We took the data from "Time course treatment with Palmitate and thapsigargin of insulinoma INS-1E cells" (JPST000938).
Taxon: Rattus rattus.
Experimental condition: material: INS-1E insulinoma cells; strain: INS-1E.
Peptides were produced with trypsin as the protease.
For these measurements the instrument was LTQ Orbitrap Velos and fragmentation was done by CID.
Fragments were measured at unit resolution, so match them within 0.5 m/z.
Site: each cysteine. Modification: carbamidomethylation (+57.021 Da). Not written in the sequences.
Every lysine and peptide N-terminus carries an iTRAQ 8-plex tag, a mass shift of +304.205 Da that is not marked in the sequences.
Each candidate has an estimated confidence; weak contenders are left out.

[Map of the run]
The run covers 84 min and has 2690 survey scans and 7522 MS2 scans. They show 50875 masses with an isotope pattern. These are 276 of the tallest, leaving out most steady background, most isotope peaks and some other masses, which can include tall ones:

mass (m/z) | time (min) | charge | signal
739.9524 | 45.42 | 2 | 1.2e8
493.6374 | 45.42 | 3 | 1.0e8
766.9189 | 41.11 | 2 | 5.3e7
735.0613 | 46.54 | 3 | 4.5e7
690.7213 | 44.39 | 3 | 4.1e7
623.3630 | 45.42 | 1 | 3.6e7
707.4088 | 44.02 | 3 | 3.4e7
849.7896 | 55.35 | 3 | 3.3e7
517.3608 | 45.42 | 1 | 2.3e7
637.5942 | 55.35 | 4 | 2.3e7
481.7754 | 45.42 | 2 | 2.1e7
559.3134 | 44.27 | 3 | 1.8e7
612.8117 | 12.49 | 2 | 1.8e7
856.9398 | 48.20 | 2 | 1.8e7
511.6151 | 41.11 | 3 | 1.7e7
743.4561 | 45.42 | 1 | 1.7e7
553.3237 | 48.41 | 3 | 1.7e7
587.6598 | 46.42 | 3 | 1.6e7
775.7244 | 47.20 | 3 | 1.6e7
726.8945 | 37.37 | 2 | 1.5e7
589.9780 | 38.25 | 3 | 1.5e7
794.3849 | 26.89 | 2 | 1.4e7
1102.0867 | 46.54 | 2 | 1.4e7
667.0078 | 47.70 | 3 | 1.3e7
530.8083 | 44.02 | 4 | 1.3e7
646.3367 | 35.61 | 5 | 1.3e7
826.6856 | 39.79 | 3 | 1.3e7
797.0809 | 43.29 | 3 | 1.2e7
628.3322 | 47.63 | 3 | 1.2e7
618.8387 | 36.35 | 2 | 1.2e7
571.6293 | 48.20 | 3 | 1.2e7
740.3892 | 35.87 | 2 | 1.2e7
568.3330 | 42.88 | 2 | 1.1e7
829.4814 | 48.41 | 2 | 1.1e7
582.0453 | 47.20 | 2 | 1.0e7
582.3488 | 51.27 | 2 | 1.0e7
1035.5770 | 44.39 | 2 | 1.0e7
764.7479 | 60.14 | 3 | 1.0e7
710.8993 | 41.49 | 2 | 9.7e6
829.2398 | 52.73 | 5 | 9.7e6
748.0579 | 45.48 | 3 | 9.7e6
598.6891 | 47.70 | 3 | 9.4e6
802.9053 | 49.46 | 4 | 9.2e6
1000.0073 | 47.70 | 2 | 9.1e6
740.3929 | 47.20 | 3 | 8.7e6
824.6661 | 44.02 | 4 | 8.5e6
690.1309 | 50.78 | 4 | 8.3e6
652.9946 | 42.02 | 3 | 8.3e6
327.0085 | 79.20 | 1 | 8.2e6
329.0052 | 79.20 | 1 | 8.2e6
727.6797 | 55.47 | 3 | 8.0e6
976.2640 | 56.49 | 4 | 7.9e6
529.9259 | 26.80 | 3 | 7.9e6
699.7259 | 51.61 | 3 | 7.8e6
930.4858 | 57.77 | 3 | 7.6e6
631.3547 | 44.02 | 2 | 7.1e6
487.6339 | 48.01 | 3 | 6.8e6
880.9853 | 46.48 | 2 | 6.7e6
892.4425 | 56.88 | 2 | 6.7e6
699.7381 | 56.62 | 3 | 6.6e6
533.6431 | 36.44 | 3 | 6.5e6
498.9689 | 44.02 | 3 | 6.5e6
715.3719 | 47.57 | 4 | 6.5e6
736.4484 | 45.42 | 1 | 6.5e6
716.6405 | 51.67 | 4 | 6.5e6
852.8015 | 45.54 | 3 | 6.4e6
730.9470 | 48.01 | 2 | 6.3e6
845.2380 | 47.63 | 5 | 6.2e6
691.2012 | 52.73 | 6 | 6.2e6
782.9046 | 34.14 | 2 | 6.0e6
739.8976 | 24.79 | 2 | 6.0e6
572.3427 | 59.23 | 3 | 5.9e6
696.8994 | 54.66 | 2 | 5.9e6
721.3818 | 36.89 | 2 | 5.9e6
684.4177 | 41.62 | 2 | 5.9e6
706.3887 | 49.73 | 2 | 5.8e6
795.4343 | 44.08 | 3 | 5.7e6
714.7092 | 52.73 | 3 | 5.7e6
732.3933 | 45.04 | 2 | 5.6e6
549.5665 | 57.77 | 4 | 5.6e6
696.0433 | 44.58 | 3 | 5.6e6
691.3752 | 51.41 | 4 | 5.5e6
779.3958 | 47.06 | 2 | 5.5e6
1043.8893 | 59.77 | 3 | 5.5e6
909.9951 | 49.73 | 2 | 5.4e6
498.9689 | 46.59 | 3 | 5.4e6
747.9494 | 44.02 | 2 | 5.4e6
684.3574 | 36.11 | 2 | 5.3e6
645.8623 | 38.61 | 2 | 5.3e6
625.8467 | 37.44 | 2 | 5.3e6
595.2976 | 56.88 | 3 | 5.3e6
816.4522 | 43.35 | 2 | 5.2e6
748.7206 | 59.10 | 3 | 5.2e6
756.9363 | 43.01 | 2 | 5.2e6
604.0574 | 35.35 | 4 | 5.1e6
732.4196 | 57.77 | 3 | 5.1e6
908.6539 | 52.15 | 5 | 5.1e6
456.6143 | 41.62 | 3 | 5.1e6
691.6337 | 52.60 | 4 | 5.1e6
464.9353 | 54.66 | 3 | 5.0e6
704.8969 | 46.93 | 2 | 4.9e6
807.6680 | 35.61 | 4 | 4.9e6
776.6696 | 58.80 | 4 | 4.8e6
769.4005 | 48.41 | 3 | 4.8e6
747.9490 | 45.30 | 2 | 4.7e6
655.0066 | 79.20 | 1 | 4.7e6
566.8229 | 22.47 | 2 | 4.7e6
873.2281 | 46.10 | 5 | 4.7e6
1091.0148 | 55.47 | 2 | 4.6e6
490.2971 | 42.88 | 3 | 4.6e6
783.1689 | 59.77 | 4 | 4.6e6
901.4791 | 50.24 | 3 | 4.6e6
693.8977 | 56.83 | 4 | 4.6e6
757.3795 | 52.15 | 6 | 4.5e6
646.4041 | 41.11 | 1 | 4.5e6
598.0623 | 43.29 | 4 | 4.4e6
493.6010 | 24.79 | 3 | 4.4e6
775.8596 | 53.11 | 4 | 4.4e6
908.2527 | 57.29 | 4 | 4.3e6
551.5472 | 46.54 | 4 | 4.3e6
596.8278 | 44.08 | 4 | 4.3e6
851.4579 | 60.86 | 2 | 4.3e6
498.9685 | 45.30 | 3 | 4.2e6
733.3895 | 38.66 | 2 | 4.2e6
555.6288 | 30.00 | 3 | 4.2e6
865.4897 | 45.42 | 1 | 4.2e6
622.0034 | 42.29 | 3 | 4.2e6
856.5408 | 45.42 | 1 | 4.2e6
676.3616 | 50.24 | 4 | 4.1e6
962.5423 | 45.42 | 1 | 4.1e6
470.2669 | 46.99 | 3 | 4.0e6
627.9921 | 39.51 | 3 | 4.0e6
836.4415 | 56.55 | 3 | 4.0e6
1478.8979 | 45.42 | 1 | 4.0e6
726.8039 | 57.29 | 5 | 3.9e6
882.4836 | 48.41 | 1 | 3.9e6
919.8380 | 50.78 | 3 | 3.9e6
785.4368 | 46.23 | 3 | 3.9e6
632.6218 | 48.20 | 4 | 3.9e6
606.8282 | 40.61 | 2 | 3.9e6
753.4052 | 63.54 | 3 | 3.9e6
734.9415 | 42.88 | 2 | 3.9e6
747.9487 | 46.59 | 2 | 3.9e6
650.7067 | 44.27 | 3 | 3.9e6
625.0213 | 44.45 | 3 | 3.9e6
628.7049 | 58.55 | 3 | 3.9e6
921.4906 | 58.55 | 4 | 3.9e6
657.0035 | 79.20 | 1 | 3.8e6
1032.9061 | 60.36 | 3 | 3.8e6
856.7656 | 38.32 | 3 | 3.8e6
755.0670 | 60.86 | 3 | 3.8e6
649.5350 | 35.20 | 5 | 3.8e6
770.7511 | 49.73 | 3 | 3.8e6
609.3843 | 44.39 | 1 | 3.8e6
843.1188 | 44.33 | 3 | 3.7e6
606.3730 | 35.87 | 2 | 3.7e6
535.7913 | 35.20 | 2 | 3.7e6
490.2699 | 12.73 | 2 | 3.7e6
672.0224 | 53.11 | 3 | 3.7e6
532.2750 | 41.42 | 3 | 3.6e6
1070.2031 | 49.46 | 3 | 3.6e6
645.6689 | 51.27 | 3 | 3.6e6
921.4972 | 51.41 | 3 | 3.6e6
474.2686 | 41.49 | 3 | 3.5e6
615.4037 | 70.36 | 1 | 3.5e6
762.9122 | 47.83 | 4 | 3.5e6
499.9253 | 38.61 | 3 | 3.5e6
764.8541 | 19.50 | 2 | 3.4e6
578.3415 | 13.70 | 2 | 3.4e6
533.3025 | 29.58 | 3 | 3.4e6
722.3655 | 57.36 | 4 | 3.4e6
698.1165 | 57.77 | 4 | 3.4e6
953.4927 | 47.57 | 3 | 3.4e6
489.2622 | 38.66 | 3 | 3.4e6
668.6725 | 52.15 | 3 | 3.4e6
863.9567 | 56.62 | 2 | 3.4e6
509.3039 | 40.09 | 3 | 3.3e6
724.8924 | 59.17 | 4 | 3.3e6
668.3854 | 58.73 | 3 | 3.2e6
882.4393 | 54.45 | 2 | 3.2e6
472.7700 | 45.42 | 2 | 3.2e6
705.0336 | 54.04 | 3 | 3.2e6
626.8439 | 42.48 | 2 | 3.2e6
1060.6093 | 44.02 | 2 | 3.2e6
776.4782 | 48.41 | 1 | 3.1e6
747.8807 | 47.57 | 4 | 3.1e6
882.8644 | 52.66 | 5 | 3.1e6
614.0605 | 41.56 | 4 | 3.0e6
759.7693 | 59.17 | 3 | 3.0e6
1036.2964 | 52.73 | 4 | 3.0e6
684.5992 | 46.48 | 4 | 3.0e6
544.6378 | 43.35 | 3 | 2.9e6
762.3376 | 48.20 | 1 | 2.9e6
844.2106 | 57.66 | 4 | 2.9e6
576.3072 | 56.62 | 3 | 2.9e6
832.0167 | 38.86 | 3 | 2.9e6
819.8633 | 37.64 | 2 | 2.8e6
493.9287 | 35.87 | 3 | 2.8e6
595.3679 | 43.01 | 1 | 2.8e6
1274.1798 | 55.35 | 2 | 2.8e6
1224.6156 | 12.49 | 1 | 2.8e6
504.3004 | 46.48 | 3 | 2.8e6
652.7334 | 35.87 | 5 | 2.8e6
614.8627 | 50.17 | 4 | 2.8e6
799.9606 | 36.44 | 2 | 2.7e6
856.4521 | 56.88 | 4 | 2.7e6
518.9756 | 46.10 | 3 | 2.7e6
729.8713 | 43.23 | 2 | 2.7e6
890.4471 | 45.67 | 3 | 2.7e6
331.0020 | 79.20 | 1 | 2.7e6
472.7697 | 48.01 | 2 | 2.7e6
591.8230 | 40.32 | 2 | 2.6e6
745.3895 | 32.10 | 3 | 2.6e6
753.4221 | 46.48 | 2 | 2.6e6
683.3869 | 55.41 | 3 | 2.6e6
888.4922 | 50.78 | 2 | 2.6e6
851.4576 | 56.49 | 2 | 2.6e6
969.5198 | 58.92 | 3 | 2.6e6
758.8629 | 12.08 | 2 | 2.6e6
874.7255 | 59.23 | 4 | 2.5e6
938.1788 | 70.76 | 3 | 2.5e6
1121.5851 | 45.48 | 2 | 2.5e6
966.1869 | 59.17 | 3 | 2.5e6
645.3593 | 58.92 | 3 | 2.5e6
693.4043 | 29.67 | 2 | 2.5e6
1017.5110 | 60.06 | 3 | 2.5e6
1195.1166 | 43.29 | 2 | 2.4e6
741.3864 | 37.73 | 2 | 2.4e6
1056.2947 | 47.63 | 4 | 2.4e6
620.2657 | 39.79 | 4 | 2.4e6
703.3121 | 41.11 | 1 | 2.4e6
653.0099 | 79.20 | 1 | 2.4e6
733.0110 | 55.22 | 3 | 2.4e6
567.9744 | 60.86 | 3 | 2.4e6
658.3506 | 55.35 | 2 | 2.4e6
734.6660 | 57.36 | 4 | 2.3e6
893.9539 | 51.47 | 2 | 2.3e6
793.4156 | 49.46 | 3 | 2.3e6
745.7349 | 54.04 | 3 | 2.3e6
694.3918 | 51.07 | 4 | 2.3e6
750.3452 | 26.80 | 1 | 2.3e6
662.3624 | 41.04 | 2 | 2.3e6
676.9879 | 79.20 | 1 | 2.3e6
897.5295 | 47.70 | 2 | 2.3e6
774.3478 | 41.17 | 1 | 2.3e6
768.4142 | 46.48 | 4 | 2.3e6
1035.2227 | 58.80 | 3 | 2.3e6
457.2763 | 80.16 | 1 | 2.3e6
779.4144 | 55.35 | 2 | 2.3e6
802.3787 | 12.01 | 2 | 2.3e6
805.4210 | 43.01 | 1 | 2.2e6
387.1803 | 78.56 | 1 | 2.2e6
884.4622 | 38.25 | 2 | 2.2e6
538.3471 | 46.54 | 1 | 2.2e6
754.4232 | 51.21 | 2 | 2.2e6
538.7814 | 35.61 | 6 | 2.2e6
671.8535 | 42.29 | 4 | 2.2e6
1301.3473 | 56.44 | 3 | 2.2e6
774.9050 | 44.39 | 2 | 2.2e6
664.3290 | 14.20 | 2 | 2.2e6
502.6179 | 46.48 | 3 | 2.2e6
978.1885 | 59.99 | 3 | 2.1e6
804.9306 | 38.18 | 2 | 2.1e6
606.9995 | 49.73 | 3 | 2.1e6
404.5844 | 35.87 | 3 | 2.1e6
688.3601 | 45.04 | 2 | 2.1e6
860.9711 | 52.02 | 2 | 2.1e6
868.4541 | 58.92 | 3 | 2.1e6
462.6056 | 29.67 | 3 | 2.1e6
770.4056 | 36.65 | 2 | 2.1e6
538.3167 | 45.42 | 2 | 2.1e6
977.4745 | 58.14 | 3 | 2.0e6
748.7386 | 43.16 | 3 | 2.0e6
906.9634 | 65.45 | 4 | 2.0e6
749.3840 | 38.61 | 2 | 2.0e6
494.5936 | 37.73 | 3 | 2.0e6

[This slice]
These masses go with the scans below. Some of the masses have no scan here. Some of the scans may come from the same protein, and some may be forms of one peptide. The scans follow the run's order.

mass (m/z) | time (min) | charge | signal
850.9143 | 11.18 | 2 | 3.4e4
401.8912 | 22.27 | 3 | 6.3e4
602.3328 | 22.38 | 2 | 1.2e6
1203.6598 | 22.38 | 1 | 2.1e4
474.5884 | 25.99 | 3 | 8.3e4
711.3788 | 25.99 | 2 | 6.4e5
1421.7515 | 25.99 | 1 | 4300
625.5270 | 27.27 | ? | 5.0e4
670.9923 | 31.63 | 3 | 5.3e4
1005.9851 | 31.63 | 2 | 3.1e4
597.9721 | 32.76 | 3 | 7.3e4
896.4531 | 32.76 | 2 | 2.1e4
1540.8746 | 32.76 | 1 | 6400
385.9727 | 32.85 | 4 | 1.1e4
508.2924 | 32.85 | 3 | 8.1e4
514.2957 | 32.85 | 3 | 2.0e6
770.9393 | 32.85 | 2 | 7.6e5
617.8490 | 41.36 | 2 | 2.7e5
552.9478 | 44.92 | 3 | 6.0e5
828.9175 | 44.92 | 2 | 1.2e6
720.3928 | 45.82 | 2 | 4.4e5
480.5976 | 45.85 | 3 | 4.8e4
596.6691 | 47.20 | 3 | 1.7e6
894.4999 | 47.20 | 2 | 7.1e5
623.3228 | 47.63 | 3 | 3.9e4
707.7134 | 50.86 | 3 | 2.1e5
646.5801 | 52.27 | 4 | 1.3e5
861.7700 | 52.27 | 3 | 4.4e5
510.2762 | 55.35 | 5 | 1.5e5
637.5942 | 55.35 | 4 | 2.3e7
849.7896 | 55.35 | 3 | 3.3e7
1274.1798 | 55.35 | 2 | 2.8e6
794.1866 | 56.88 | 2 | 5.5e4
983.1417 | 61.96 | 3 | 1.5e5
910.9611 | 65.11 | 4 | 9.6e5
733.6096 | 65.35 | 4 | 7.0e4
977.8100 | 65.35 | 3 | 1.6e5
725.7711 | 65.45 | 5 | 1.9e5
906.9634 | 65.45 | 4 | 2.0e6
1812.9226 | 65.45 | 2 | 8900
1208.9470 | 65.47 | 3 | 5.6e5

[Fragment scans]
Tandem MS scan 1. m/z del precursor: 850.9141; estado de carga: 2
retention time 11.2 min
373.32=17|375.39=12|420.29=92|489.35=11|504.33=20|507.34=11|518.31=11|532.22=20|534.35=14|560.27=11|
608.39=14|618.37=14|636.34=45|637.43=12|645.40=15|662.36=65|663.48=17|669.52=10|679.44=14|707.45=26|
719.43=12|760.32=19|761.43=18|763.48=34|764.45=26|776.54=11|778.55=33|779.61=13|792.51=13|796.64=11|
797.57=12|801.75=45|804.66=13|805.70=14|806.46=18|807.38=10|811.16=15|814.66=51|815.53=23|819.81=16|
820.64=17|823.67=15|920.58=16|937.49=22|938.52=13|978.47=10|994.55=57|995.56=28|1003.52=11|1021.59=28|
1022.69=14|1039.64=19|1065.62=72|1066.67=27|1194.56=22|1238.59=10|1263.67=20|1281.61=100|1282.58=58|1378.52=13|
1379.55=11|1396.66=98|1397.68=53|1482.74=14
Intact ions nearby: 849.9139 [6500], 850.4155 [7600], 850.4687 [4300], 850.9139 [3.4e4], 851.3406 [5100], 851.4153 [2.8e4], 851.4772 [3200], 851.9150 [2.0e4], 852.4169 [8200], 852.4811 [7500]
Matched peaks: b1 (420.29); b2-H2O (489.35); b2 (507.34); a3 (608.39); b3-H2O (618.37); b3 (636.34); b3 isotope (637.43); y6-NH3 (645.40); y6 (662.36); y6 isotope (663.48); a4 (679.44); b4 (707.45); y7 (763.48); b5 (764.45); y9 (937.49); y10 (994.55); y10 isotope (995.56); b8-H2O (1021.59); b8-H2O isotope (1022.69); b8 (1039.64); y11 (1065.62); y11 isotope (1066.67); y12 (1194.56); y13-H2O (1263.67); y13 (1281.61); y13 isotope (1282.58)
Interpretation: DSEAGSSTPTTSTR
How sure: secure

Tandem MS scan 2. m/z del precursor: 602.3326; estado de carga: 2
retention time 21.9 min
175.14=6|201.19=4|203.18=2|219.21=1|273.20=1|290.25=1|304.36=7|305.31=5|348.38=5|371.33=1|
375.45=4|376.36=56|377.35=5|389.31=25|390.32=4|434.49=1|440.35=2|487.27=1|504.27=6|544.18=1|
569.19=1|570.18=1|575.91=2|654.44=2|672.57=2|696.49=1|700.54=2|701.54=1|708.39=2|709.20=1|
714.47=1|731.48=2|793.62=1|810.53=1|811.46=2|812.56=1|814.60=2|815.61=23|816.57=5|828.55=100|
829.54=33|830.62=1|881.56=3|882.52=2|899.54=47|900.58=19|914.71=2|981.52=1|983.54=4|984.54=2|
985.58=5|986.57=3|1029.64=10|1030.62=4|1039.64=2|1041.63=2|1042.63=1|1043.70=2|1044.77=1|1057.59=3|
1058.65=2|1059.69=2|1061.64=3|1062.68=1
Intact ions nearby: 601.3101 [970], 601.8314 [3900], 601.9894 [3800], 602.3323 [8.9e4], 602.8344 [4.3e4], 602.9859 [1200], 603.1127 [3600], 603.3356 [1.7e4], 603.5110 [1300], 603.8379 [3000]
Matched peaks: y1 (175.14); a1 (348.38); b1 (376.36); b1 isotope (377.35); y3 (389.31); y3 isotope (390.32); y4 (504.27); y7-NH3 (811.46); y7-NH3 isotope (812.56); b5 (815.61); b5 isotope (816.57); y7 (828.55); y7 isotope (829.54); b7 (1029.64); b7 isotope (1030.62)
Interpretation: APQVDVDR
How sure: secure

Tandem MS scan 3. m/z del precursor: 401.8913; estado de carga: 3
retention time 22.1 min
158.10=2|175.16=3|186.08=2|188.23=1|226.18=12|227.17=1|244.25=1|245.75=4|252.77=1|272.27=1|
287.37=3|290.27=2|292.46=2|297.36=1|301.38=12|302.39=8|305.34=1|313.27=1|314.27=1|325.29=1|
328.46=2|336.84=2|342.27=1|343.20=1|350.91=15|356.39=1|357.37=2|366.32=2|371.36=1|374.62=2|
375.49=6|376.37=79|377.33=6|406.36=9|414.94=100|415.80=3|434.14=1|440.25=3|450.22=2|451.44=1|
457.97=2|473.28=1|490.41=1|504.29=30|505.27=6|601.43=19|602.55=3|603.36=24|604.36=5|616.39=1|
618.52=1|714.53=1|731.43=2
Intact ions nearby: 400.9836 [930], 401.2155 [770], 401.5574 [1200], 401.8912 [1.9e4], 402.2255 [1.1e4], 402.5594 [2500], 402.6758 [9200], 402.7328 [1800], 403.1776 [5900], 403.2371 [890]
Same neutral mass as scan 2, in a different charge state and at about the same time. The peaks in common include scan 2's b1, y1 and y4.
Matched peaks: y1 (175.16); y2 (290.27); b3++ (301.38); b4++ (350.91); b1 (376.37); b1 isotope (377.33); y7++ (414.94); y4 (504.29); y4 isotope (505.27); b3 (601.43); b3 isotope (602.55); y5 (603.36); y5 isotope (604.36)
Interpretation: APQVDVDR
How sure: secure

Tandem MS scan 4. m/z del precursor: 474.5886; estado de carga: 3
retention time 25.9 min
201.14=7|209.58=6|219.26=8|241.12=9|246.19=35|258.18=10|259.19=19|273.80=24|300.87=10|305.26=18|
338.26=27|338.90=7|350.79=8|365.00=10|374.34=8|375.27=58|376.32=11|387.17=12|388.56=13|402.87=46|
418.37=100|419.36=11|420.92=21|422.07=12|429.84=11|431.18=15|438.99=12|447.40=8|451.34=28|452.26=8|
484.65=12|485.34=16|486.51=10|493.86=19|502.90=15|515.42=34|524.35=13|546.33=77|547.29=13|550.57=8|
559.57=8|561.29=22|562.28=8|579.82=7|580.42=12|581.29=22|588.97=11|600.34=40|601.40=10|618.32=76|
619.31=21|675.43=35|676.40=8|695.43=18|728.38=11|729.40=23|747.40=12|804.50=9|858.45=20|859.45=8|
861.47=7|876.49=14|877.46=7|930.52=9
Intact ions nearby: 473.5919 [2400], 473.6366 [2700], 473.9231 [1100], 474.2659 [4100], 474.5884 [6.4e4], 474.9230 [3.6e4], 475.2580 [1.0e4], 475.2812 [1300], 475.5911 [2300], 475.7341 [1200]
Matched peaks: y2 (246.19); y7++ (374.34); y3 (375.27); y3 isotope (376.32); b4++ (402.87); b1 (418.37); b1 isotope (419.36); b5++ (431.18); y8++ (438.99); y9++ (502.90); b7-H2O++ (515.42); b7++ (524.35); b2 (546.33); b2 isotope (547.29); y5 (561.29); y5 isotope (562.28); b8-H2O++ (579.82); b8++ (588.97); y6 (618.32); y6 isotope (619.31); b3 (675.43); b3 isotope (676.40); y7-H2O (729.40); y7 (747.40); b4 (804.50); y8-H2O (858.45); y8-H2O isotope (859.45); b5 (861.47); y8 (876.49); y8 isotope (877.46); b6-H2O (930.52)
Interpretation: LQEEGSVEAR
How sure: secure

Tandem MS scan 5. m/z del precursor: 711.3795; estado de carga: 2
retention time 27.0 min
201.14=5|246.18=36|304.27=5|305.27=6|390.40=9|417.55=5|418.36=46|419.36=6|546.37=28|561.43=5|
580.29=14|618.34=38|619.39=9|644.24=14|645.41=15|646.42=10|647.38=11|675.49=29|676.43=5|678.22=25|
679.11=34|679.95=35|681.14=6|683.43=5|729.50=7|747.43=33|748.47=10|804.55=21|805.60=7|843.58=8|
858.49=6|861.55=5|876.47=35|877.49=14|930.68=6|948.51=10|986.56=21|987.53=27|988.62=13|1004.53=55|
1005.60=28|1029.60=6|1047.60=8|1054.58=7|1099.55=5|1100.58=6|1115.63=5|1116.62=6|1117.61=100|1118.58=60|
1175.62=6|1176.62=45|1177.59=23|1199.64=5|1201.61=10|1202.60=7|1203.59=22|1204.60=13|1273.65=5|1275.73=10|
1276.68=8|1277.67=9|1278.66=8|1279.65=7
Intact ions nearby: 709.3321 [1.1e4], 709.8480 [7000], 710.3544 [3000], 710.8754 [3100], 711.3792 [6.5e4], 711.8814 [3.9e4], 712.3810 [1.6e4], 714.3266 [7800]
The same neutral mass as scan 4, in a different charge state. The peaks in common include scan 4's b3, b4, b5, y2, y5, y6, y7 and y8.
Matched peaks: y2 (246.18); a1 (390.40); b1 (418.36); b1 isotope (419.36); b2 (546.37); y5 (561.43); y6 (618.34); y6 isotope (619.39); a3 (647.38); b3 (675.49); b3 isotope (676.43); y7-H2O (729.50); y7 (747.43); y7 isotope (748.47); b4 (804.55); b4 isotope (805.60); b5-H2O (843.58); y8-H2O (858.49); b5 (861.55); y8 (876.47); y8 isotope (877.49); b6-H2O (930.68); b6 (948.51); y9-H2O (986.56); y9-NH3 (987.53); y9-NH3 isotope (988.62); y9 (1004.53); y9 isotope (1005.60); b7-H2O (1029.60); b7 (1047.60); b8 (1176.62); b8 isotope (1177.59)
Interpretation: LQEEGSVEAR
How sure: secure

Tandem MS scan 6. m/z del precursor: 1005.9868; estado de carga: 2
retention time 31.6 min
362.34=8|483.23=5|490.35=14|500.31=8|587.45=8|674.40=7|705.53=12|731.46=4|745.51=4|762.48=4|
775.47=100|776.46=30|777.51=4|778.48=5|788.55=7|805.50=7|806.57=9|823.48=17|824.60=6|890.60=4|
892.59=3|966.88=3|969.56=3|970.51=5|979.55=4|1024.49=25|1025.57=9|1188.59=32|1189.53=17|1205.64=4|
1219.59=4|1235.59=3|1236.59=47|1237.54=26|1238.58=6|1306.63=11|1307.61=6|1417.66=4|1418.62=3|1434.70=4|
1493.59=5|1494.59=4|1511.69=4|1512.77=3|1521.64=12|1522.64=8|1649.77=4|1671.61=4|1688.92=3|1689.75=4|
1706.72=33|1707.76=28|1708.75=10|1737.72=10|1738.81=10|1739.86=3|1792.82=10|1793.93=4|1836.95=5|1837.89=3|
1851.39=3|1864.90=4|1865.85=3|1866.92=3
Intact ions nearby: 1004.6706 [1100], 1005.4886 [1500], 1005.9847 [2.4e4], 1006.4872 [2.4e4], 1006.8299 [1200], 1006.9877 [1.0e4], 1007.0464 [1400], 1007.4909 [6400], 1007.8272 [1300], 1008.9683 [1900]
Matched peaks: b1 (362.34); y4-NH3 (483.23); b2 (490.35); y4 (500.31); y5 (587.45); y6 (674.40); b4 (705.53); y7 (775.47); y7 isotope (776.46); a5 (778.48); b5-H2O (788.55); b5 (806.57); y8 (890.60); y9-H2O (969.56); y9-NH3 (970.51); b6 (1024.49); b6 isotope (1025.57); y10-NH3 (1188.59); y10-NH3 isotope (1189.53); y10 (1205.64); b8-NH3 (1219.59); b8 (1236.59); b8 isotope (1237.54); y11 (1306.63); y11 isotope (1307.61); y12-NH3 (1417.66); y12-NH3 isotope (1418.62); y12 (1434.70); b11-H2O (1493.59); b11 (1511.69); b11 isotope (1512.77); y13 (1521.64); y13 isotope (1522.64); y14 (1649.77); b13 (1737.72); b13 isotope (1738.81); b14 (1836.95); b14 isotope (1837.89)
Interpretation: GQSQTW[Dioxidation]PDTSSPEVR
How sure: probable

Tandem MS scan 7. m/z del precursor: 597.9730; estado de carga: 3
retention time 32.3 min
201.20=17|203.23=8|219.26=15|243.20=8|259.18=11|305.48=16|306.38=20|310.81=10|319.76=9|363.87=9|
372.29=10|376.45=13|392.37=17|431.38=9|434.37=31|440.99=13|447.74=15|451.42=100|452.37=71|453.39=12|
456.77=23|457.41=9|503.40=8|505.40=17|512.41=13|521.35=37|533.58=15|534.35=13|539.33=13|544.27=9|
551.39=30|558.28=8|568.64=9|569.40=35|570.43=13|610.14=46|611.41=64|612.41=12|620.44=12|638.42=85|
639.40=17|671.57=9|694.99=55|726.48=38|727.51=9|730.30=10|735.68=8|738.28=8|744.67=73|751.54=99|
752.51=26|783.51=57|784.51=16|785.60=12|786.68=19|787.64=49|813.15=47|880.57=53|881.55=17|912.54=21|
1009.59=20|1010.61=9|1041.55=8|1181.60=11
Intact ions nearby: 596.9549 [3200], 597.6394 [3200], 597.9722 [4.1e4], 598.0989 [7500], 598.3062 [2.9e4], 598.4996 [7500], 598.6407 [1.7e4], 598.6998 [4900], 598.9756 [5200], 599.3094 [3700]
Matched peaks: y2++ (306.38); y3++ (363.87); y4++ (392.37); y1-NH3 (434.37); b5++ (440.99); y1 (451.42); y5++ (456.77); b6++ (505.40); y6++ (521.35); b2 (539.33); y2 (611.41); y2 isotope (612.41); b3-H2O (620.44); b3 (638.42); b3 isotope (639.40); b9++ (671.57); y3 (726.48); y3 isotope (727.51); b4 (751.54); b4 isotope (752.51); y4 (783.51); y4 isotope (784.51); b5 (880.57); b5 isotope (881.55); y5 (912.54); b6 (1009.59); b6 isotope (1010.61); y6 (1041.55); b8 (1181.60)
Interpretation: M[Oxidation]SVIEEGDCK
How sure: secure

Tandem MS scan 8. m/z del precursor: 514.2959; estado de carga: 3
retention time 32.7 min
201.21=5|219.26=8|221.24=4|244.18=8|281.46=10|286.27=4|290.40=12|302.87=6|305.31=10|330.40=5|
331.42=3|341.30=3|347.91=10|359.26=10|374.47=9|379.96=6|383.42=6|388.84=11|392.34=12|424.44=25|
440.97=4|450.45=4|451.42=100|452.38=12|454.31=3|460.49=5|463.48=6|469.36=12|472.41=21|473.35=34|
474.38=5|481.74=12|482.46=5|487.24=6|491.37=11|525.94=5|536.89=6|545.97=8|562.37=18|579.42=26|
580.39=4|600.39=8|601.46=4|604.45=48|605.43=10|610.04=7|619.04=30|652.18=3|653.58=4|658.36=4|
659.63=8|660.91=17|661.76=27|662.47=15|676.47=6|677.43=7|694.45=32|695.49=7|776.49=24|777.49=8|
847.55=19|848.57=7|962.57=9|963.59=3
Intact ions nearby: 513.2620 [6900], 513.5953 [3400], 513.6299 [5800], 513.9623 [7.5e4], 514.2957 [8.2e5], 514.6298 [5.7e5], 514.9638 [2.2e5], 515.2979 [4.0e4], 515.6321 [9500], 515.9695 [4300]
Matched peaks: y2++ (290.40); y3++ (347.91); y4-H2O++ (374.47); y4++ (383.42); b5++ (388.84); b1 (392.34); b6++ (424.44); y5++ (440.97); y1 (451.42); y1 isotope (452.38); y6++ (469.36); b7++ (481.74); b2 (491.37); y7++ (525.94); b8-H2O++ (536.89); b8++ (545.97); y2-NH3 (562.37); y2 (579.42); y2 isotope (580.39); b3 (604.45); b3 isotope (605.43); y3-H2O (676.47); y3-NH3 (677.43); y3 (694.45); y3 isotope (695.49); b5 (776.49); b5 isotope (777.49); b6 (847.55); b6 isotope (848.57); b7 (962.57); b7 isotope (963.59)
Interpretation: SVLGDADQK
How sure: secure

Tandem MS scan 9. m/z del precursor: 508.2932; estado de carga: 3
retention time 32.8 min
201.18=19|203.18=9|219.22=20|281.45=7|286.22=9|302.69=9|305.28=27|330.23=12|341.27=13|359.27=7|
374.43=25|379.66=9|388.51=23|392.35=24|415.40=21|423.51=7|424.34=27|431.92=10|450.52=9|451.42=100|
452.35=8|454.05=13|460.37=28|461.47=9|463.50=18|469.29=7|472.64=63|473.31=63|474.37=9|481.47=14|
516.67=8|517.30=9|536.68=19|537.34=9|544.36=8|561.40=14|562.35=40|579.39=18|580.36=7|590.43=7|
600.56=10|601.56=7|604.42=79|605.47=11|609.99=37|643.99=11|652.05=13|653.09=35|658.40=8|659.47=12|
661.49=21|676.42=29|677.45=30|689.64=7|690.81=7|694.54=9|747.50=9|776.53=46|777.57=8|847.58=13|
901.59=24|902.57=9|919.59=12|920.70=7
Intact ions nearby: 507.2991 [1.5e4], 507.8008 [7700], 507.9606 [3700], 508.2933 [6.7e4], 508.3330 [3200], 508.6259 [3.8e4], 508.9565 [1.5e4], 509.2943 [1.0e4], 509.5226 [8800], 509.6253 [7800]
Against scan 8, this peptide measures about 18.01 Da lighter. Shared peaks include scan 8's b1, b3, b5, b6, b6++, y1 and y2. Moved by the same mass, divided by the ion's charge: scan 8's b7++ to 472.64, y3 to 676.42, y4++ to 374.43, y5++ to 431.92, y6++ to 460.37.
Matched peaks: y4++ (374.43); b1 (392.35); b6-H2O++ (415.40); b6++ (424.34); y5++ (431.92); y1 (451.42); y1 isotope (452.35); y6++ (460.37); b7++ (472.64); y2-H2O (561.40); y2 (579.39); y2 isotope (580.36); b3 (604.42); b3 isotope (605.47); y3-H2O (658.40); y3-NH3 (659.47); b4 (661.49); y3 (676.42); y4 (747.50); b5 (776.53); b5 isotope (777.57); b6 (847.58); y6 (919.59); y6 isotope (920.70)
Interpretation: SVLGDAD[Dehydrated]QK
How sure: probable

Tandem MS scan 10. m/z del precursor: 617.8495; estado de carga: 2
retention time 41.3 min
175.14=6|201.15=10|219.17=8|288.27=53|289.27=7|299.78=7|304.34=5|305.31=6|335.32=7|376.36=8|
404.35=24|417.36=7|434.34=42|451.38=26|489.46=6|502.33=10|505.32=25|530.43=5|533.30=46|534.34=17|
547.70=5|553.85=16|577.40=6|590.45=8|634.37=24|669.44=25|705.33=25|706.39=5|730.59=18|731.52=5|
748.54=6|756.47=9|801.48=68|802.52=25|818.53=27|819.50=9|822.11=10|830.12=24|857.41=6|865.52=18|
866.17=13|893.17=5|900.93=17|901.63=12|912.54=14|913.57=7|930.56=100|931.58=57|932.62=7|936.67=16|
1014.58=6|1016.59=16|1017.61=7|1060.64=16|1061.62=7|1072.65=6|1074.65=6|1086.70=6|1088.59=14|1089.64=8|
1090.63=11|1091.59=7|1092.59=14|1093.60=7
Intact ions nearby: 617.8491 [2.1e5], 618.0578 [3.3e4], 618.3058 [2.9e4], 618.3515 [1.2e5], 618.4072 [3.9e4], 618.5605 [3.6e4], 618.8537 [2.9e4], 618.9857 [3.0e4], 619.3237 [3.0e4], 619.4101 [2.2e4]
Matched peaks: y1 (175.14); y2 (304.34); y3 (417.36); b1 (434.34); b2 (505.32); y4 (530.43); b3 (634.37); b4 (705.33); b4 isotope (706.39); y6 (730.59); y6 isotope (731.52); y7 (801.48); y7 isotope (802.52); b5 (818.53); b5 isotope (819.50); b7 (1060.64); b7 isotope (1061.62)
Interpretation: EAEALIER
How sure: secure

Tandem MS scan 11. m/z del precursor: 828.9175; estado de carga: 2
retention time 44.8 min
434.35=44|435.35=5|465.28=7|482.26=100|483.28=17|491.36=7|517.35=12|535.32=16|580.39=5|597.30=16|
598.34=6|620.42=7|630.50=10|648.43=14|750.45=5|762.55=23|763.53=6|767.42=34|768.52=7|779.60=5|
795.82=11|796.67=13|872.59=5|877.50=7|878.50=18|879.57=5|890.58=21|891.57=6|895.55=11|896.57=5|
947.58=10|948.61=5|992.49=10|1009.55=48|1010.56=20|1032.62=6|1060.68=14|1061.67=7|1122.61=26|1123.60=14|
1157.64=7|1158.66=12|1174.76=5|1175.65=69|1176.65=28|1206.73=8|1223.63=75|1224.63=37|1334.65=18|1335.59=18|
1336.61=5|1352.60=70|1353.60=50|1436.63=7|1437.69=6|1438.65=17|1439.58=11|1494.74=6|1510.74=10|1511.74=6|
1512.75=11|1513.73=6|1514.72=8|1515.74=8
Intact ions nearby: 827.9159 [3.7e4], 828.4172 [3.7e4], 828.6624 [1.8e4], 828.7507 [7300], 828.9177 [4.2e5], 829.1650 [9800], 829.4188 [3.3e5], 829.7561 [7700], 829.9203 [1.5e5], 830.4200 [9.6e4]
Matched peaks: b1 (434.35); b1 isotope (435.35); y3-NH3 (465.28); y3 (482.26); y3 isotope (483.28); b2-H2O (517.35); b2 (535.32); y4-NH3 (580.39); y4 (597.30); y4 isotope (598.34); a3 (620.42); b3-H2O (630.50); b3 (648.43); y6-NH3 (750.45); b4 (762.55); b4 isotope (763.53); y6 (767.42); y6 isotope (768.52); b5-H2O (872.59); y7-H2O (877.50); y7-NH3 (878.50); y7-NH3 isotope (879.57); b5 (890.58); b5 isotope (891.57); y7 (895.55); y7 isotope (896.57); b6 (947.58); b6 isotope (948.61); y8-NH3 (992.49); y8 (1009.55); y8 isotope (1010.56); a7 (1032.62); b7 (1060.68); b7 isotope (1061.67); y9 (1122.61); y9 isotope (1123.60); b8-H2O (1157.64); b8-NH3 (1158.66); b8 (1175.65); b8 isotope (1176.65); y10 (1223.63); y10 isotope (1224.63)
Interpretation: ETLNQGLDFCR
How sure: secure

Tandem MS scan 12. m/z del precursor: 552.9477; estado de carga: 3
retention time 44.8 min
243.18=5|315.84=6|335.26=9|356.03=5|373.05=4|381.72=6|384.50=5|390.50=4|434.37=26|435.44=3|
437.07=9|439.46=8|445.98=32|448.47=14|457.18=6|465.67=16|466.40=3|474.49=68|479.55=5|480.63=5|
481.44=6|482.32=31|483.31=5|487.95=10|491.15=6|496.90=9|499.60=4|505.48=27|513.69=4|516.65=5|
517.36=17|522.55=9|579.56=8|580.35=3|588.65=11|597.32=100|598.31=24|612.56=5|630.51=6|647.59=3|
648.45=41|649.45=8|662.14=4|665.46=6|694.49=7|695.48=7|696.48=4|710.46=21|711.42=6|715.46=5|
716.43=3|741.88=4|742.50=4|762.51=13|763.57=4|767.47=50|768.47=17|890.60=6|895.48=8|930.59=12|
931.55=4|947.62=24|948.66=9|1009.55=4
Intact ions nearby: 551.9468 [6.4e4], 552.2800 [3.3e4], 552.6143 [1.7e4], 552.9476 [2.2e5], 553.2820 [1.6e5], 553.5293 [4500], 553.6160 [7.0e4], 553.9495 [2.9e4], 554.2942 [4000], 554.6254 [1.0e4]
The same neutral mass as scan 11, in a different charge state and at about the same time. Recurring here: that scan's b4, b5, b6, y3, y4, y6, y7 and y8.
Matched peaks: y2 (335.26); y6++ (384.50); b1 (434.37); b1 isotope (435.44); b5-H2O++ (437.07); b5++ (445.98); y7++ (448.47); b6++ (474.49); y3 (482.32); y3 isotope (483.31); y8++ (505.48); b2-H2O (517.36); b8-H2O++ (579.56); b8++ (588.65); y4 (597.32); y4 isotope (598.31); y10++ (612.56); b3-H2O (630.51); b3 (648.45); b3 isotope (649.45); b9++ (662.14); y5 (710.46); y5 isotope (711.42); b4 (762.51); b4 isotope (763.57); y6 (767.47); y6 isotope (768.47); b5 (890.60); y7 (895.48); b6-NH3 (930.59); b6-NH3 isotope (931.55); b6 (947.62); b6 isotope (948.66); y8 (1009.55)
Interpretation: ETLNQGLDFCR
How sure: secure

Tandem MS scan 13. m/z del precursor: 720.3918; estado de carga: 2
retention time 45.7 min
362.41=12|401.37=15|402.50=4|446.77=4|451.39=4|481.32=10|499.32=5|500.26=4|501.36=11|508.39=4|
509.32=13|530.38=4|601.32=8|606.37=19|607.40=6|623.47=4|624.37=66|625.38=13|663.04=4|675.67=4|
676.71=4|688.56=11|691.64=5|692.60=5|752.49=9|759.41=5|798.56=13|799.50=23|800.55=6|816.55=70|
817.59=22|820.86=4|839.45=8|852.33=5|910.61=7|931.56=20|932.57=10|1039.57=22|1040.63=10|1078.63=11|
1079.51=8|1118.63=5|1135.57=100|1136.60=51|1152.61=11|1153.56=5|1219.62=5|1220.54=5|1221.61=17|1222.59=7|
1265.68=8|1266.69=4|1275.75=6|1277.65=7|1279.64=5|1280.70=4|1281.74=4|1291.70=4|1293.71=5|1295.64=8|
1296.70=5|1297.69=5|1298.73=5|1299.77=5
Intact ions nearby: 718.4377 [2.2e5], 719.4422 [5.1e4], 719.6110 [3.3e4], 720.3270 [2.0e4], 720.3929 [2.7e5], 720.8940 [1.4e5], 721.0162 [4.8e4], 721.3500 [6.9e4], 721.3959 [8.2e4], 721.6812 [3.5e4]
Matched peaks: b1 (362.41); y3 (401.37); y3 isotope (402.50); a2 (481.32); b2 (509.32); y4 (530.38); b3-H2O (606.37); b3 (624.37); b3 isotope (625.38); y6 (688.56); b4 (752.49); y7-H2O (798.56); y7-NH3 (799.50); y7-NH3 isotope (800.55); y7 (816.55); y7 isotope (817.59); b5 (839.45); b6 (910.61); y8 (931.56); y8 isotope (932.57); b7 (1039.57); b7 isotope (1040.63); y9 (1078.63); y9 isotope (1079.51); b8-NH3 (1135.57); b8-NH3 isotope (1136.60); b8 (1152.61); b8 isotope (1153.56); b9 (1265.68); b9 isotope (1266.69)
Interpretation: GFDQSAELLR
How sure: secure

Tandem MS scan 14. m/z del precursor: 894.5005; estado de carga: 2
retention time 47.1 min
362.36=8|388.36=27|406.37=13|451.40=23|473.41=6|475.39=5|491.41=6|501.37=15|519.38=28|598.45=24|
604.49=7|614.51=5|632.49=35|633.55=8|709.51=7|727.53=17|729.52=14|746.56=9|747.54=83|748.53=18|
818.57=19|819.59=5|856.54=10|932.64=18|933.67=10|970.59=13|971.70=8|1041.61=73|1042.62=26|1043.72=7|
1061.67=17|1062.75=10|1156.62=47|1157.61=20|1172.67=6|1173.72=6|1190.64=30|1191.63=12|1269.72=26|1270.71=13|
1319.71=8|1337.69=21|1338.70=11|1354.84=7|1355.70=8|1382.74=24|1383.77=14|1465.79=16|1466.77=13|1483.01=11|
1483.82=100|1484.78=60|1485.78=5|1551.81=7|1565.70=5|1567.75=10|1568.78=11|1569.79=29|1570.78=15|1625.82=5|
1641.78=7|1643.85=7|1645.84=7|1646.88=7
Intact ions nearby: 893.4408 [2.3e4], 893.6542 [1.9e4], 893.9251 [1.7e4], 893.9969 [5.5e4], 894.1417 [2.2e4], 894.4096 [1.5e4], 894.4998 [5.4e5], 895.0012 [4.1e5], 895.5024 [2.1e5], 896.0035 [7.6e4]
Matched peaks: b1 (406.37); y1 (451.40); a2 (491.41); b2-H2O (501.37); b2 (519.38); y2 (598.45); a3 (604.49); b3-H2O (614.51); b3 (632.49); b3 isotope (633.55); y3-H2O (709.51); y3 (727.53); b4-H2O (729.52); b4 (747.54); b4 isotope (748.53); b5 (818.57); b5 isotope (819.59); y4 (856.54); b6 (932.64); b6 isotope (933.67); y5 (970.59); y5 isotope (971.70); y6 (1041.61); y6 isotope (1042.62); b7 (1061.67); b7 isotope (1062.75); y7 (1156.62); y7 isotope (1157.61); b8-H2O (1172.67); b8 (1190.64); b8 isotope (1191.63); y8 (1269.72); y8 isotope (1270.71); b9-H2O (1319.71); b9 (1337.69); b9 isotope (1338.70); y9 (1382.74); y9 isotope (1383.77)
Interpretation: TLLDANEEFK
How sure: secure

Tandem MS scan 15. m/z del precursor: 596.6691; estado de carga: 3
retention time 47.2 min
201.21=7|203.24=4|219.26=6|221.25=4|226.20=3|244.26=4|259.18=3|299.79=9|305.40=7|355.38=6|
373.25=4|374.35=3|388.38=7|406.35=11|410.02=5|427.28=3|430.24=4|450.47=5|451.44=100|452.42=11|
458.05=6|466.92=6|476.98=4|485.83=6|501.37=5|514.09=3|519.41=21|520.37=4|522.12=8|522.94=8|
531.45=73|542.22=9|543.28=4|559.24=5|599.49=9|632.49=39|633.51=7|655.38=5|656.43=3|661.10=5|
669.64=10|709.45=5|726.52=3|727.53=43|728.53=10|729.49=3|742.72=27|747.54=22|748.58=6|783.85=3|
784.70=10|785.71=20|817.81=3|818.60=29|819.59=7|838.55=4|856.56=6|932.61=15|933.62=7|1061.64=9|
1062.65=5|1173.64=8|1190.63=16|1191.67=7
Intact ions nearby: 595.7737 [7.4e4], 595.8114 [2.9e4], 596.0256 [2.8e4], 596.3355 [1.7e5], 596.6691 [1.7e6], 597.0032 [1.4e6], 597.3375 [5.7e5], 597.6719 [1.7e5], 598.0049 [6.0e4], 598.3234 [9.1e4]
Same neutral mass as scan 14, at another charge and at about the same time. Recurring here: that scan's b4, b5, b6, b7, b8, y1, y3 and y4.
Matched peaks: y1++ (226.20); y2++ (299.79); b1 (406.35); y1 (451.44); y1 isotope (452.42); b6++ (466.92); y5++ (485.83); b2-H2O (501.37); b2 (519.41); b2 isotope (520.37); b7++ (531.45); b3 (632.49); b3 isotope (633.51); b9++ (669.64); y3-H2O (709.45); y3 (727.53); y3 isotope (728.53); b4 (747.54); b4 isotope (748.58); b5 (818.60); b5 isotope (819.59); y4-H2O (838.55); y4 (856.56); b6 (932.61); b6 isotope (933.62); b7 (1061.64); b7 isotope (1062.65); b8-NH3 (1173.64); b8 (1190.63); b8 isotope (1191.67)
Interpretation: TLLDANEEFK
How sure: secure

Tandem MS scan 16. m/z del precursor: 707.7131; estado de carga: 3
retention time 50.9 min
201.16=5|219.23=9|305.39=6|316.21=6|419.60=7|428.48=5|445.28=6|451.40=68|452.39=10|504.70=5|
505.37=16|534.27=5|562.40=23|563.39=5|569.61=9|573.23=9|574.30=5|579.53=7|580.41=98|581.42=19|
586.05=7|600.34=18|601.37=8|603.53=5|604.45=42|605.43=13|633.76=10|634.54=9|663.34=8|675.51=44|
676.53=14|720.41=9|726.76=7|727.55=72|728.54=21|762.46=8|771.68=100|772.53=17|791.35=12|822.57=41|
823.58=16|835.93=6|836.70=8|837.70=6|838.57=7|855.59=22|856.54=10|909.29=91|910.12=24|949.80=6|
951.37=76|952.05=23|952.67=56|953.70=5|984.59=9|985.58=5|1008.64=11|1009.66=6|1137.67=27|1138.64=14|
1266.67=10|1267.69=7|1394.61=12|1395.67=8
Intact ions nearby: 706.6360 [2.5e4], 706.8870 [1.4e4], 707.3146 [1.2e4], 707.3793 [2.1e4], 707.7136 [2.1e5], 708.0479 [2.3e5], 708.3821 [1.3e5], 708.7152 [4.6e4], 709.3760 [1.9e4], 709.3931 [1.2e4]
Matched peaks: y4++ (428.48); y1 (451.40); y1 isotope (452.39); b7++ (504.70); b2 (505.37); y2-H2O (562.40); b8++ (569.61); y2 (580.41); y2 isotope (581.42); y7++ (586.05); b3 (604.45); b3 isotope (605.43); b9++ (633.76); b4 (675.51); b4 isotope (676.53); y3 (727.55); y3 isotope (728.54); b11-H2O++ (762.46); b11++ (771.68); b5 (822.57); b5 isotope (823.58); b12++ (835.93); y4-NH3 (838.57); y4 (855.59); y4 isotope (856.54); y5 (984.59); y5 isotope (985.58); b7 (1008.64); b7 isotope (1009.66); b8 (1137.67); b8 isotope (1138.64); b9 (1266.67); b9 isotope (1267.69)
Interpretation: SLVAFEGEEQFEK
How sure: secure

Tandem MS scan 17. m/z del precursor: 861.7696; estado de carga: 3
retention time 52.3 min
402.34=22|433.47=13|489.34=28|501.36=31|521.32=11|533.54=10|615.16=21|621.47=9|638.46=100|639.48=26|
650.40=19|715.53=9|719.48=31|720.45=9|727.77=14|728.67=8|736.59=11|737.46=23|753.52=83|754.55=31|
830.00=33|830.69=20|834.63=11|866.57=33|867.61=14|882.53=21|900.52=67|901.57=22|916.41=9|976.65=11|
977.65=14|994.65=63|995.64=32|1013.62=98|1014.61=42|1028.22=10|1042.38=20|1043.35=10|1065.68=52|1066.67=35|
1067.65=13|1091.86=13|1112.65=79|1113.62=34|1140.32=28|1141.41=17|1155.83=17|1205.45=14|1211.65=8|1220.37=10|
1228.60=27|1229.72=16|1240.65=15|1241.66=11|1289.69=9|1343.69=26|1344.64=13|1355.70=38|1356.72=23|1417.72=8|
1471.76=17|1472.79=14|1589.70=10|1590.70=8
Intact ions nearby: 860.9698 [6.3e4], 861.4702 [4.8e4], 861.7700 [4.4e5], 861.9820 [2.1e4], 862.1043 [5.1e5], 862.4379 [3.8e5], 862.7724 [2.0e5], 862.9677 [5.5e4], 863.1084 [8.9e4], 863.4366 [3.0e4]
Matched peaks: y3 (402.34); y4 (501.36); b2 (521.32); y9++ (533.54); y10++ (615.16); y5-NH3 (621.47); y5 (638.46); y5 isotope (639.48); b3 (650.40); b4-H2O (719.48); b4-H2O isotope (720.45); y12++ (736.59); b4 (737.46); y6 (753.52); y6 isotope (754.55); y7 (866.57); y7 isotope (867.61); b5-H2O (882.53); b5 (900.52); b5 isotope (901.57); y8-H2O (976.65); y8-NH3 (977.65); y8 (994.65); y8 isotope (995.64); b6 (1013.62); b6 isotope (1014.61); b15++ (1042.38); y9 (1065.68); y9 isotope (1066.67); b16++ (1091.86); b7 (1112.65); b7 isotope (1113.62); b17++ (1155.83); b18++ (1205.45); y10 (1228.60); y10 isotope (1229.72); b8 (1240.65); b8 isotope (1241.66); y11 (1343.69); y11 isotope (1344.64); b9 (1355.70); b9 isotope (1356.72); y12 (1471.76); y12 isotope (1472.79); b11 (1589.70); b11 isotope (1590.70)
Interpretation: SEESYLVQDYAQLDHVQVR
How sure: secure

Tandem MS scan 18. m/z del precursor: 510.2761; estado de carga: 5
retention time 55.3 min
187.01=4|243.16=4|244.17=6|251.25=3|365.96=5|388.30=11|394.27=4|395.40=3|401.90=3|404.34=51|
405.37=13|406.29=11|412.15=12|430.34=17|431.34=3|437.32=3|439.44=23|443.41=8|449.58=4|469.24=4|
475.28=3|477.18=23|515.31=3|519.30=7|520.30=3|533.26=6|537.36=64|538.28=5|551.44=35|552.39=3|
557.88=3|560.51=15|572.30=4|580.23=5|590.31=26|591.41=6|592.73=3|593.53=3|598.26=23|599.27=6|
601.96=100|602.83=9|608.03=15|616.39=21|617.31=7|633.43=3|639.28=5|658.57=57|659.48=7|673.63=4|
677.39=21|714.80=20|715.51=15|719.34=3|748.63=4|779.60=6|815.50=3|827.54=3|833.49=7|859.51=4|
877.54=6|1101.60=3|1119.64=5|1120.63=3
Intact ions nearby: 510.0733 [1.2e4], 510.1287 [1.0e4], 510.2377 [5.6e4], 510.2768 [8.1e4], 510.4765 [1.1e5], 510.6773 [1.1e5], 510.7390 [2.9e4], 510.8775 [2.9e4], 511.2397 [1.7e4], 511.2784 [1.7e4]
Matched peaks: y3 (437.32); y8+++ or b5++ (439.44); y9+++ (477.18); b2 (519.30); b2 isotope (520.30); y6++ (537.36); b7++ (560.51); y7++ (601.96); b8-H2O++ (608.03); b3-NH3 (616.39); b3-NH3 isotope (617.31); b3 (633.43); y8++ (658.57); b9++ (673.63); y14+++ (677.39); y9++ or y15+++ (714.80); y10++ (779.60); b5-H2O (859.51); b5 (877.54); b7-H2O (1101.60); b7 (1119.64); b7 isotope (1120.63)
Interpretation: TLNDELEIIEGM[Oxidation]KFDR
How sure: secure

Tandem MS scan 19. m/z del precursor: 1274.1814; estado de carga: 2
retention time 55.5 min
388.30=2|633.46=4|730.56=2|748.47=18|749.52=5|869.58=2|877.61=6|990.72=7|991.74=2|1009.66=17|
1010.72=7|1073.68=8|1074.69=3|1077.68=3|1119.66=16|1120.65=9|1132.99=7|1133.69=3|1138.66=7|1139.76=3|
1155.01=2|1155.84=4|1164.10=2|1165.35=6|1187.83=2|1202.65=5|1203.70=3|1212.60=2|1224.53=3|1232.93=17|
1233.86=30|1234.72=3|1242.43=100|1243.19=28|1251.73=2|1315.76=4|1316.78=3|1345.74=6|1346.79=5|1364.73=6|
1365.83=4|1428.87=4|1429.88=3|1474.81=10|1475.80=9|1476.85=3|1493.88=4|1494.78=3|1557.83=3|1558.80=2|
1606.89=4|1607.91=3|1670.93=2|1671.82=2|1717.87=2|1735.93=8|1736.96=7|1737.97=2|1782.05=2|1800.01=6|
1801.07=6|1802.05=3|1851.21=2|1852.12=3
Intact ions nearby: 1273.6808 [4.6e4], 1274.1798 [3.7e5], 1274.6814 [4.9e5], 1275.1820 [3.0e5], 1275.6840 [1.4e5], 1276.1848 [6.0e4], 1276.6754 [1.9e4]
The same neutral mass as scan 18, at another charge and at about the same time. Shared peaks include scan 18's b3, b5 and b7.
Matched peaks: b3 (633.46); b4-H2O (730.56); b4 (748.47); b4 isotope (749.52); y4 (869.58); b5 (877.61); b6 (990.72); b6 isotope (991.74); y6 (1073.68); y6 isotope (1074.69); b7 (1119.66); b7 isotope (1120.65); y7 (1202.65); y7 isotope (1203.70); b8 (1232.93); y8 (1315.76); y8 isotope (1316.78); b9 (1345.74); b9 isotope (1346.79); y9 (1428.87); y9 isotope (1429.88); b10 (1474.81); b10 isotope (1475.80); y10 (1557.83); y10 isotope (1558.80); y11 (1670.93); y11 isotope (1671.82); y12-H2O (1782.05); y12 (1800.01); y12 isotope (1801.07)
Interpretation: TLNDELEIIEGM[Oxidation]KFDR
How sure: secure

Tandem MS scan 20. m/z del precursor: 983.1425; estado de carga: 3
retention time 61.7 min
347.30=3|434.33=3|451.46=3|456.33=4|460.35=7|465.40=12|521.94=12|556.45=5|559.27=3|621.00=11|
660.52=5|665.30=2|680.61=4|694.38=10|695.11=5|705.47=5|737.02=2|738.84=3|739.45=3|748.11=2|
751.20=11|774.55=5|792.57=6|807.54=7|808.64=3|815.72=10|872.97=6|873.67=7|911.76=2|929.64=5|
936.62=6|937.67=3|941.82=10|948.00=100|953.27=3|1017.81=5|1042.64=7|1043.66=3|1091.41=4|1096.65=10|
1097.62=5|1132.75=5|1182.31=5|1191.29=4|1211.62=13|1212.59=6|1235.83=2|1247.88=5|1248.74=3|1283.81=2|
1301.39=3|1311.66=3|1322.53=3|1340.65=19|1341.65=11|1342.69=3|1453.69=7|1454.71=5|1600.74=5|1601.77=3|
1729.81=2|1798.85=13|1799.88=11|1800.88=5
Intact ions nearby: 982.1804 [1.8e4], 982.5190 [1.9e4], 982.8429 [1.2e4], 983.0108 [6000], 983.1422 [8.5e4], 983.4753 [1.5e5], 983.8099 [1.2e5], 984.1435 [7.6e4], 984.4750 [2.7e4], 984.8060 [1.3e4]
Matched peaks: nothing assigned
Interpretation: unassigned

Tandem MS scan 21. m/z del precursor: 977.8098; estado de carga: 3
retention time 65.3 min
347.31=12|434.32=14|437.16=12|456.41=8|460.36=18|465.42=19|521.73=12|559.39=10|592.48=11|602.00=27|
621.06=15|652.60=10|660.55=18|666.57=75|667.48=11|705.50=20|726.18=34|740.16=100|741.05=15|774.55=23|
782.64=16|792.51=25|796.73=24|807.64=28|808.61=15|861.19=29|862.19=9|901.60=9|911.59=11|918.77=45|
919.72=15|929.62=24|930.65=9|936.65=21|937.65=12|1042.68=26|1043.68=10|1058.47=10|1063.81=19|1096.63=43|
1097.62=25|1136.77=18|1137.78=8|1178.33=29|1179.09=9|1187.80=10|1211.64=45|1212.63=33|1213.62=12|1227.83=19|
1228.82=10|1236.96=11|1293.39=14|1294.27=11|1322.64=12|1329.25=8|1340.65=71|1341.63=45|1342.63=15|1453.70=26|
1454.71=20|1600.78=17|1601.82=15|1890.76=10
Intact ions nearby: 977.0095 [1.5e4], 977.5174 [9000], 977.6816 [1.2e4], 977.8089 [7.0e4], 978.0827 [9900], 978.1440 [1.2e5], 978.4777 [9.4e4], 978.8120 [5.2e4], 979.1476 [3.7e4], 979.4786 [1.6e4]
Matched peaks: y3 (347.31); b1 (434.32); y4 (460.36); b6++ (465.42); y5 (559.39); b3 (592.48); b8++ (602.00); y6 (660.55); b9++ (666.57); b4 (705.50); b10++ (740.16); b5-H2O (774.55); b5 (792.51); b11++ (796.73); y7 (807.64); y7 isotope (808.61); b12++ (861.19); a6 (901.60); b6-H2O (911.59); b13++ (918.77); b6 (929.62); b6 isotope (930.65); y8 (936.65); y8 isotope (937.65); b7 (1042.68); b7 isotope (1043.68); y9 (1096.63); y9 isotope (1097.62); b16++ (1136.77); b17-H2O++ (1178.33); y10 (1211.64); y10 isotope (1212.63); b18-H2O++ (1227.83); b18++ (1236.96); b19++ (1293.39); y11-H2O (1322.64); y11 (1340.65); y11 isotope (1341.63); y12 (1453.70); y12 isotope (1454.71); y13 (1600.78); y13 isotope (1601.82)
Interpretation: ETGLSHLCEFIEDCEFTVLATR
How sure: secure

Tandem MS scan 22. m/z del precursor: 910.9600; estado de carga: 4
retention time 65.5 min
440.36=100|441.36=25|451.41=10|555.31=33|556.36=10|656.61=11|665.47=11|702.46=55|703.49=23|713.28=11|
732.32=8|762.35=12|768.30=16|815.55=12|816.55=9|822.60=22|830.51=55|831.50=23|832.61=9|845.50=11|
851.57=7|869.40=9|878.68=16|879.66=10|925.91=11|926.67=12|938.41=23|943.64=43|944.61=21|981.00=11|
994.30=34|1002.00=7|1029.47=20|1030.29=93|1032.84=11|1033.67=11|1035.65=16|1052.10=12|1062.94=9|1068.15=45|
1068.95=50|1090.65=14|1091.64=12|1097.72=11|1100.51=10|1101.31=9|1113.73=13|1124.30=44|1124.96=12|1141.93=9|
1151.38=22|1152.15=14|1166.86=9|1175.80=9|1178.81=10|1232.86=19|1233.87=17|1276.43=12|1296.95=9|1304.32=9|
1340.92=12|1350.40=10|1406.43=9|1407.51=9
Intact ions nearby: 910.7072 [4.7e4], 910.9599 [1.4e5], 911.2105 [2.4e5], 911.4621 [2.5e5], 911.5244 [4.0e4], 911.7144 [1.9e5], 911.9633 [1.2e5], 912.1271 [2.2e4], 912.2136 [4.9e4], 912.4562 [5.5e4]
Matched peaks: nothing assigned
Interpretation: unknown

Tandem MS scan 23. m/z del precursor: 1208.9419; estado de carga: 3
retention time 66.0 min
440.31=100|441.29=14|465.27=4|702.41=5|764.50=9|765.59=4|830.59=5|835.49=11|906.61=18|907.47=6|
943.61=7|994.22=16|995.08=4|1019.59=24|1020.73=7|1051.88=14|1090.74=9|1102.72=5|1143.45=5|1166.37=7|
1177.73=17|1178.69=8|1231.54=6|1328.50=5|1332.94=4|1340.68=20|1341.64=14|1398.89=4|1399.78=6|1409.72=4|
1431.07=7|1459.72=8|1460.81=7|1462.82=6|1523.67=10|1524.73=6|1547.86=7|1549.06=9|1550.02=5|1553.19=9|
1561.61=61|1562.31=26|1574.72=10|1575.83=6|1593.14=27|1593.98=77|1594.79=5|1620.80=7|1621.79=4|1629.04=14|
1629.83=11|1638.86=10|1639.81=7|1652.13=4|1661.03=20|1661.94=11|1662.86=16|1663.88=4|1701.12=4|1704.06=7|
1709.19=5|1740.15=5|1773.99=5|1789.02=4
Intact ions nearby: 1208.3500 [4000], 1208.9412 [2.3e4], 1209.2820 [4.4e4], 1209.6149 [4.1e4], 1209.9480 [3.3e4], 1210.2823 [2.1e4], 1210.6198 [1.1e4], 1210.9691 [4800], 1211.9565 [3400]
Matched peaks: y4 (440.31); y4 isotope (441.29); b1 (465.27); y6 (702.41); b4 (764.50); b4 isotope (765.59); y7 (830.59); b5 (835.49); b6 (906.61); b6 isotope (907.47); y14++ (994.22); b7 (1019.59); b7 isotope (1020.73); y15++ (1051.88); y9 (1090.74); b15++ (1143.45); y10 (1177.73); y10 isotope (1178.69); b18-H2O++ (1332.94); y11 (1340.68); y11 isotope (1341.64); b11 (1523.67); b11 isotope (1524.73); b22++ (1593.14); b12-H2O (1620.80); b12 (1638.86); b12 isotope (1639.81)
Interpretation: CGNQAAIM[Oxidation]ELDDTLKYSFLQFDPAPR
How sure: secure

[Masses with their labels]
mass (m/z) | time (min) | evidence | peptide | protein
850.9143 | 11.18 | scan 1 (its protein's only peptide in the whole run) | DSEAGSSTPTTSTR | Smarca4 (rests on one peptide)
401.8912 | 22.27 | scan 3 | APQVDVDR | Gars1
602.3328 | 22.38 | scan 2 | APQVDVDR | Gars1
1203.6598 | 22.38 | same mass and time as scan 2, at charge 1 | APQVDVDR | Gars1
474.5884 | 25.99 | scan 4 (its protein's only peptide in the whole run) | LQEEGSVEAR | Ccdc124 (rests on one peptide)
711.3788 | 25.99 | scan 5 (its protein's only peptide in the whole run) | LQEEGSVEAR | Ccdc124 (rests on one peptide)
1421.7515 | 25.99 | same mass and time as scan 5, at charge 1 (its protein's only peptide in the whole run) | LQEEGSVEAR | Ccdc124 (rests on one peptide)
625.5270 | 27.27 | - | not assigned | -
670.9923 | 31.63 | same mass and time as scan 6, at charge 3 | GQSQTW[Dioxidation]PDTSSPEVR | Srrm2
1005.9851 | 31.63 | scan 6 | GQSQTW[Dioxidation]PDTSSPEVR | Srrm2
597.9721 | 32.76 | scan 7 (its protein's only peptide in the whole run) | M[Oxidation]SVIEEGDCK | Pygb (rests on one peptide)
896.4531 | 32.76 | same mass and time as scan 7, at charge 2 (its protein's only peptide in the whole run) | M[Oxidation]SVIEEGDCK | Pygb (rests on one peptide)
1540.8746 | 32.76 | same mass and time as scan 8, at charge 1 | SVLGDADQK | Aars1
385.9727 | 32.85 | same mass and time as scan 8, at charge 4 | SVLGDADQK | Aars1
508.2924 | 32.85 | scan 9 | SVLGDAD[Dehydrated]QK | Aars1
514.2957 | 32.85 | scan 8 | SVLGDADQK | Aars1
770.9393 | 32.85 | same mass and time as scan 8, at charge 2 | SVLGDADQK | Aars1
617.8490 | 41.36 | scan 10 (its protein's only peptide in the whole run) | EAEALIER | Vps52 (rests on one peptide)
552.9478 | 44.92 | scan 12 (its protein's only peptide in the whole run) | ETLNQGLDFCR | Lss (rests on one peptide)
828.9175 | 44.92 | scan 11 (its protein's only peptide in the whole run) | ETLNQGLDFCR | Lss (rests on one peptide)
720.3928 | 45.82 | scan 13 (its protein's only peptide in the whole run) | GFDQSAELLR | Zfp319 (rests on one peptide)
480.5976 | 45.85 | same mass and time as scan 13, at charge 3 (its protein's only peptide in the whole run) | GFDQSAELLR | Zfp319 (rests on one peptide)
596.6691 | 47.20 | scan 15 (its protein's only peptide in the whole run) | TLLDANEEFK | Bnip1 (rests on one peptide)
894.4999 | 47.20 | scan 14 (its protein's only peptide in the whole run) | TLLDANEEFK | Bnip1 (rests on one peptide)
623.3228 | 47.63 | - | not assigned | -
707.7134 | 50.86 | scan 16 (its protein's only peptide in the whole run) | SLVAFEGEEQFEK | Nsd2 (rests on one peptide)
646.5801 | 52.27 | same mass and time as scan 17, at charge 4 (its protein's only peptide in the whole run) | SEESYLVQDYAQLDHVQVR | Arhgef16 (rests on one peptide)
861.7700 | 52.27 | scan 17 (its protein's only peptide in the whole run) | SEESYLVQDYAQLDHVQVR | Arhgef16 (rests on one peptide)
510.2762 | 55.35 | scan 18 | TLNDELEIIEGM[Oxidation]KFDR | Hspd1
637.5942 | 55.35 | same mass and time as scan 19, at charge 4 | TLNDELEIIEGM[Oxidation]KFDR | Hspd1
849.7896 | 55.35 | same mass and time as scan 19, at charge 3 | TLNDELEIIEGM[Oxidation]KFDR | Hspd1
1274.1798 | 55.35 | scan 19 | TLNDELEIIEGM[Oxidation]KFDR | Hspd1
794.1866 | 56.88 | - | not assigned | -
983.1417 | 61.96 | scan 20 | not assigned | -
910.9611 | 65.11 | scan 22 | not assigned | -
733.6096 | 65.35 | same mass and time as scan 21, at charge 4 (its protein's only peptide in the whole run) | ETGLSHLCEFIEDCEFTVLATR | Copg1 (rests on one peptide)
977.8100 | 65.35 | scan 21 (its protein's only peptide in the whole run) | ETGLSHLCEFIEDCEFTVLATR | Copg1 (rests on one peptide)
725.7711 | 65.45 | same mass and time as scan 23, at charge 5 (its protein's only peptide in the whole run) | CGNQAAIM[Oxidation]ELDDTLKYSFLQFDPAPR | Ppp2ca (or a close relative) (rests on one peptide)
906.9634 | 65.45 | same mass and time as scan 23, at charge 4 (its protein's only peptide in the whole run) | CGNQAAIM[Oxidation]ELDDTLKYSFLQFDPAPR | Ppp2ca (or a close relative) (rests on one peptide)
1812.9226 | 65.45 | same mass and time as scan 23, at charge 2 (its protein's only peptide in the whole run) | CGNQAAIM[Oxidation]ELDDTLKYSFLQFDPAPR | Ppp2ca (or a close relative) (rests on one peptide)
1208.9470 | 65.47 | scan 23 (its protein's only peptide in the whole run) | CGNQAAIM[Oxidation]ELDDTLKYSFLQFDPAPR | Ppp2ca (or a close relative) (rests on one peptide)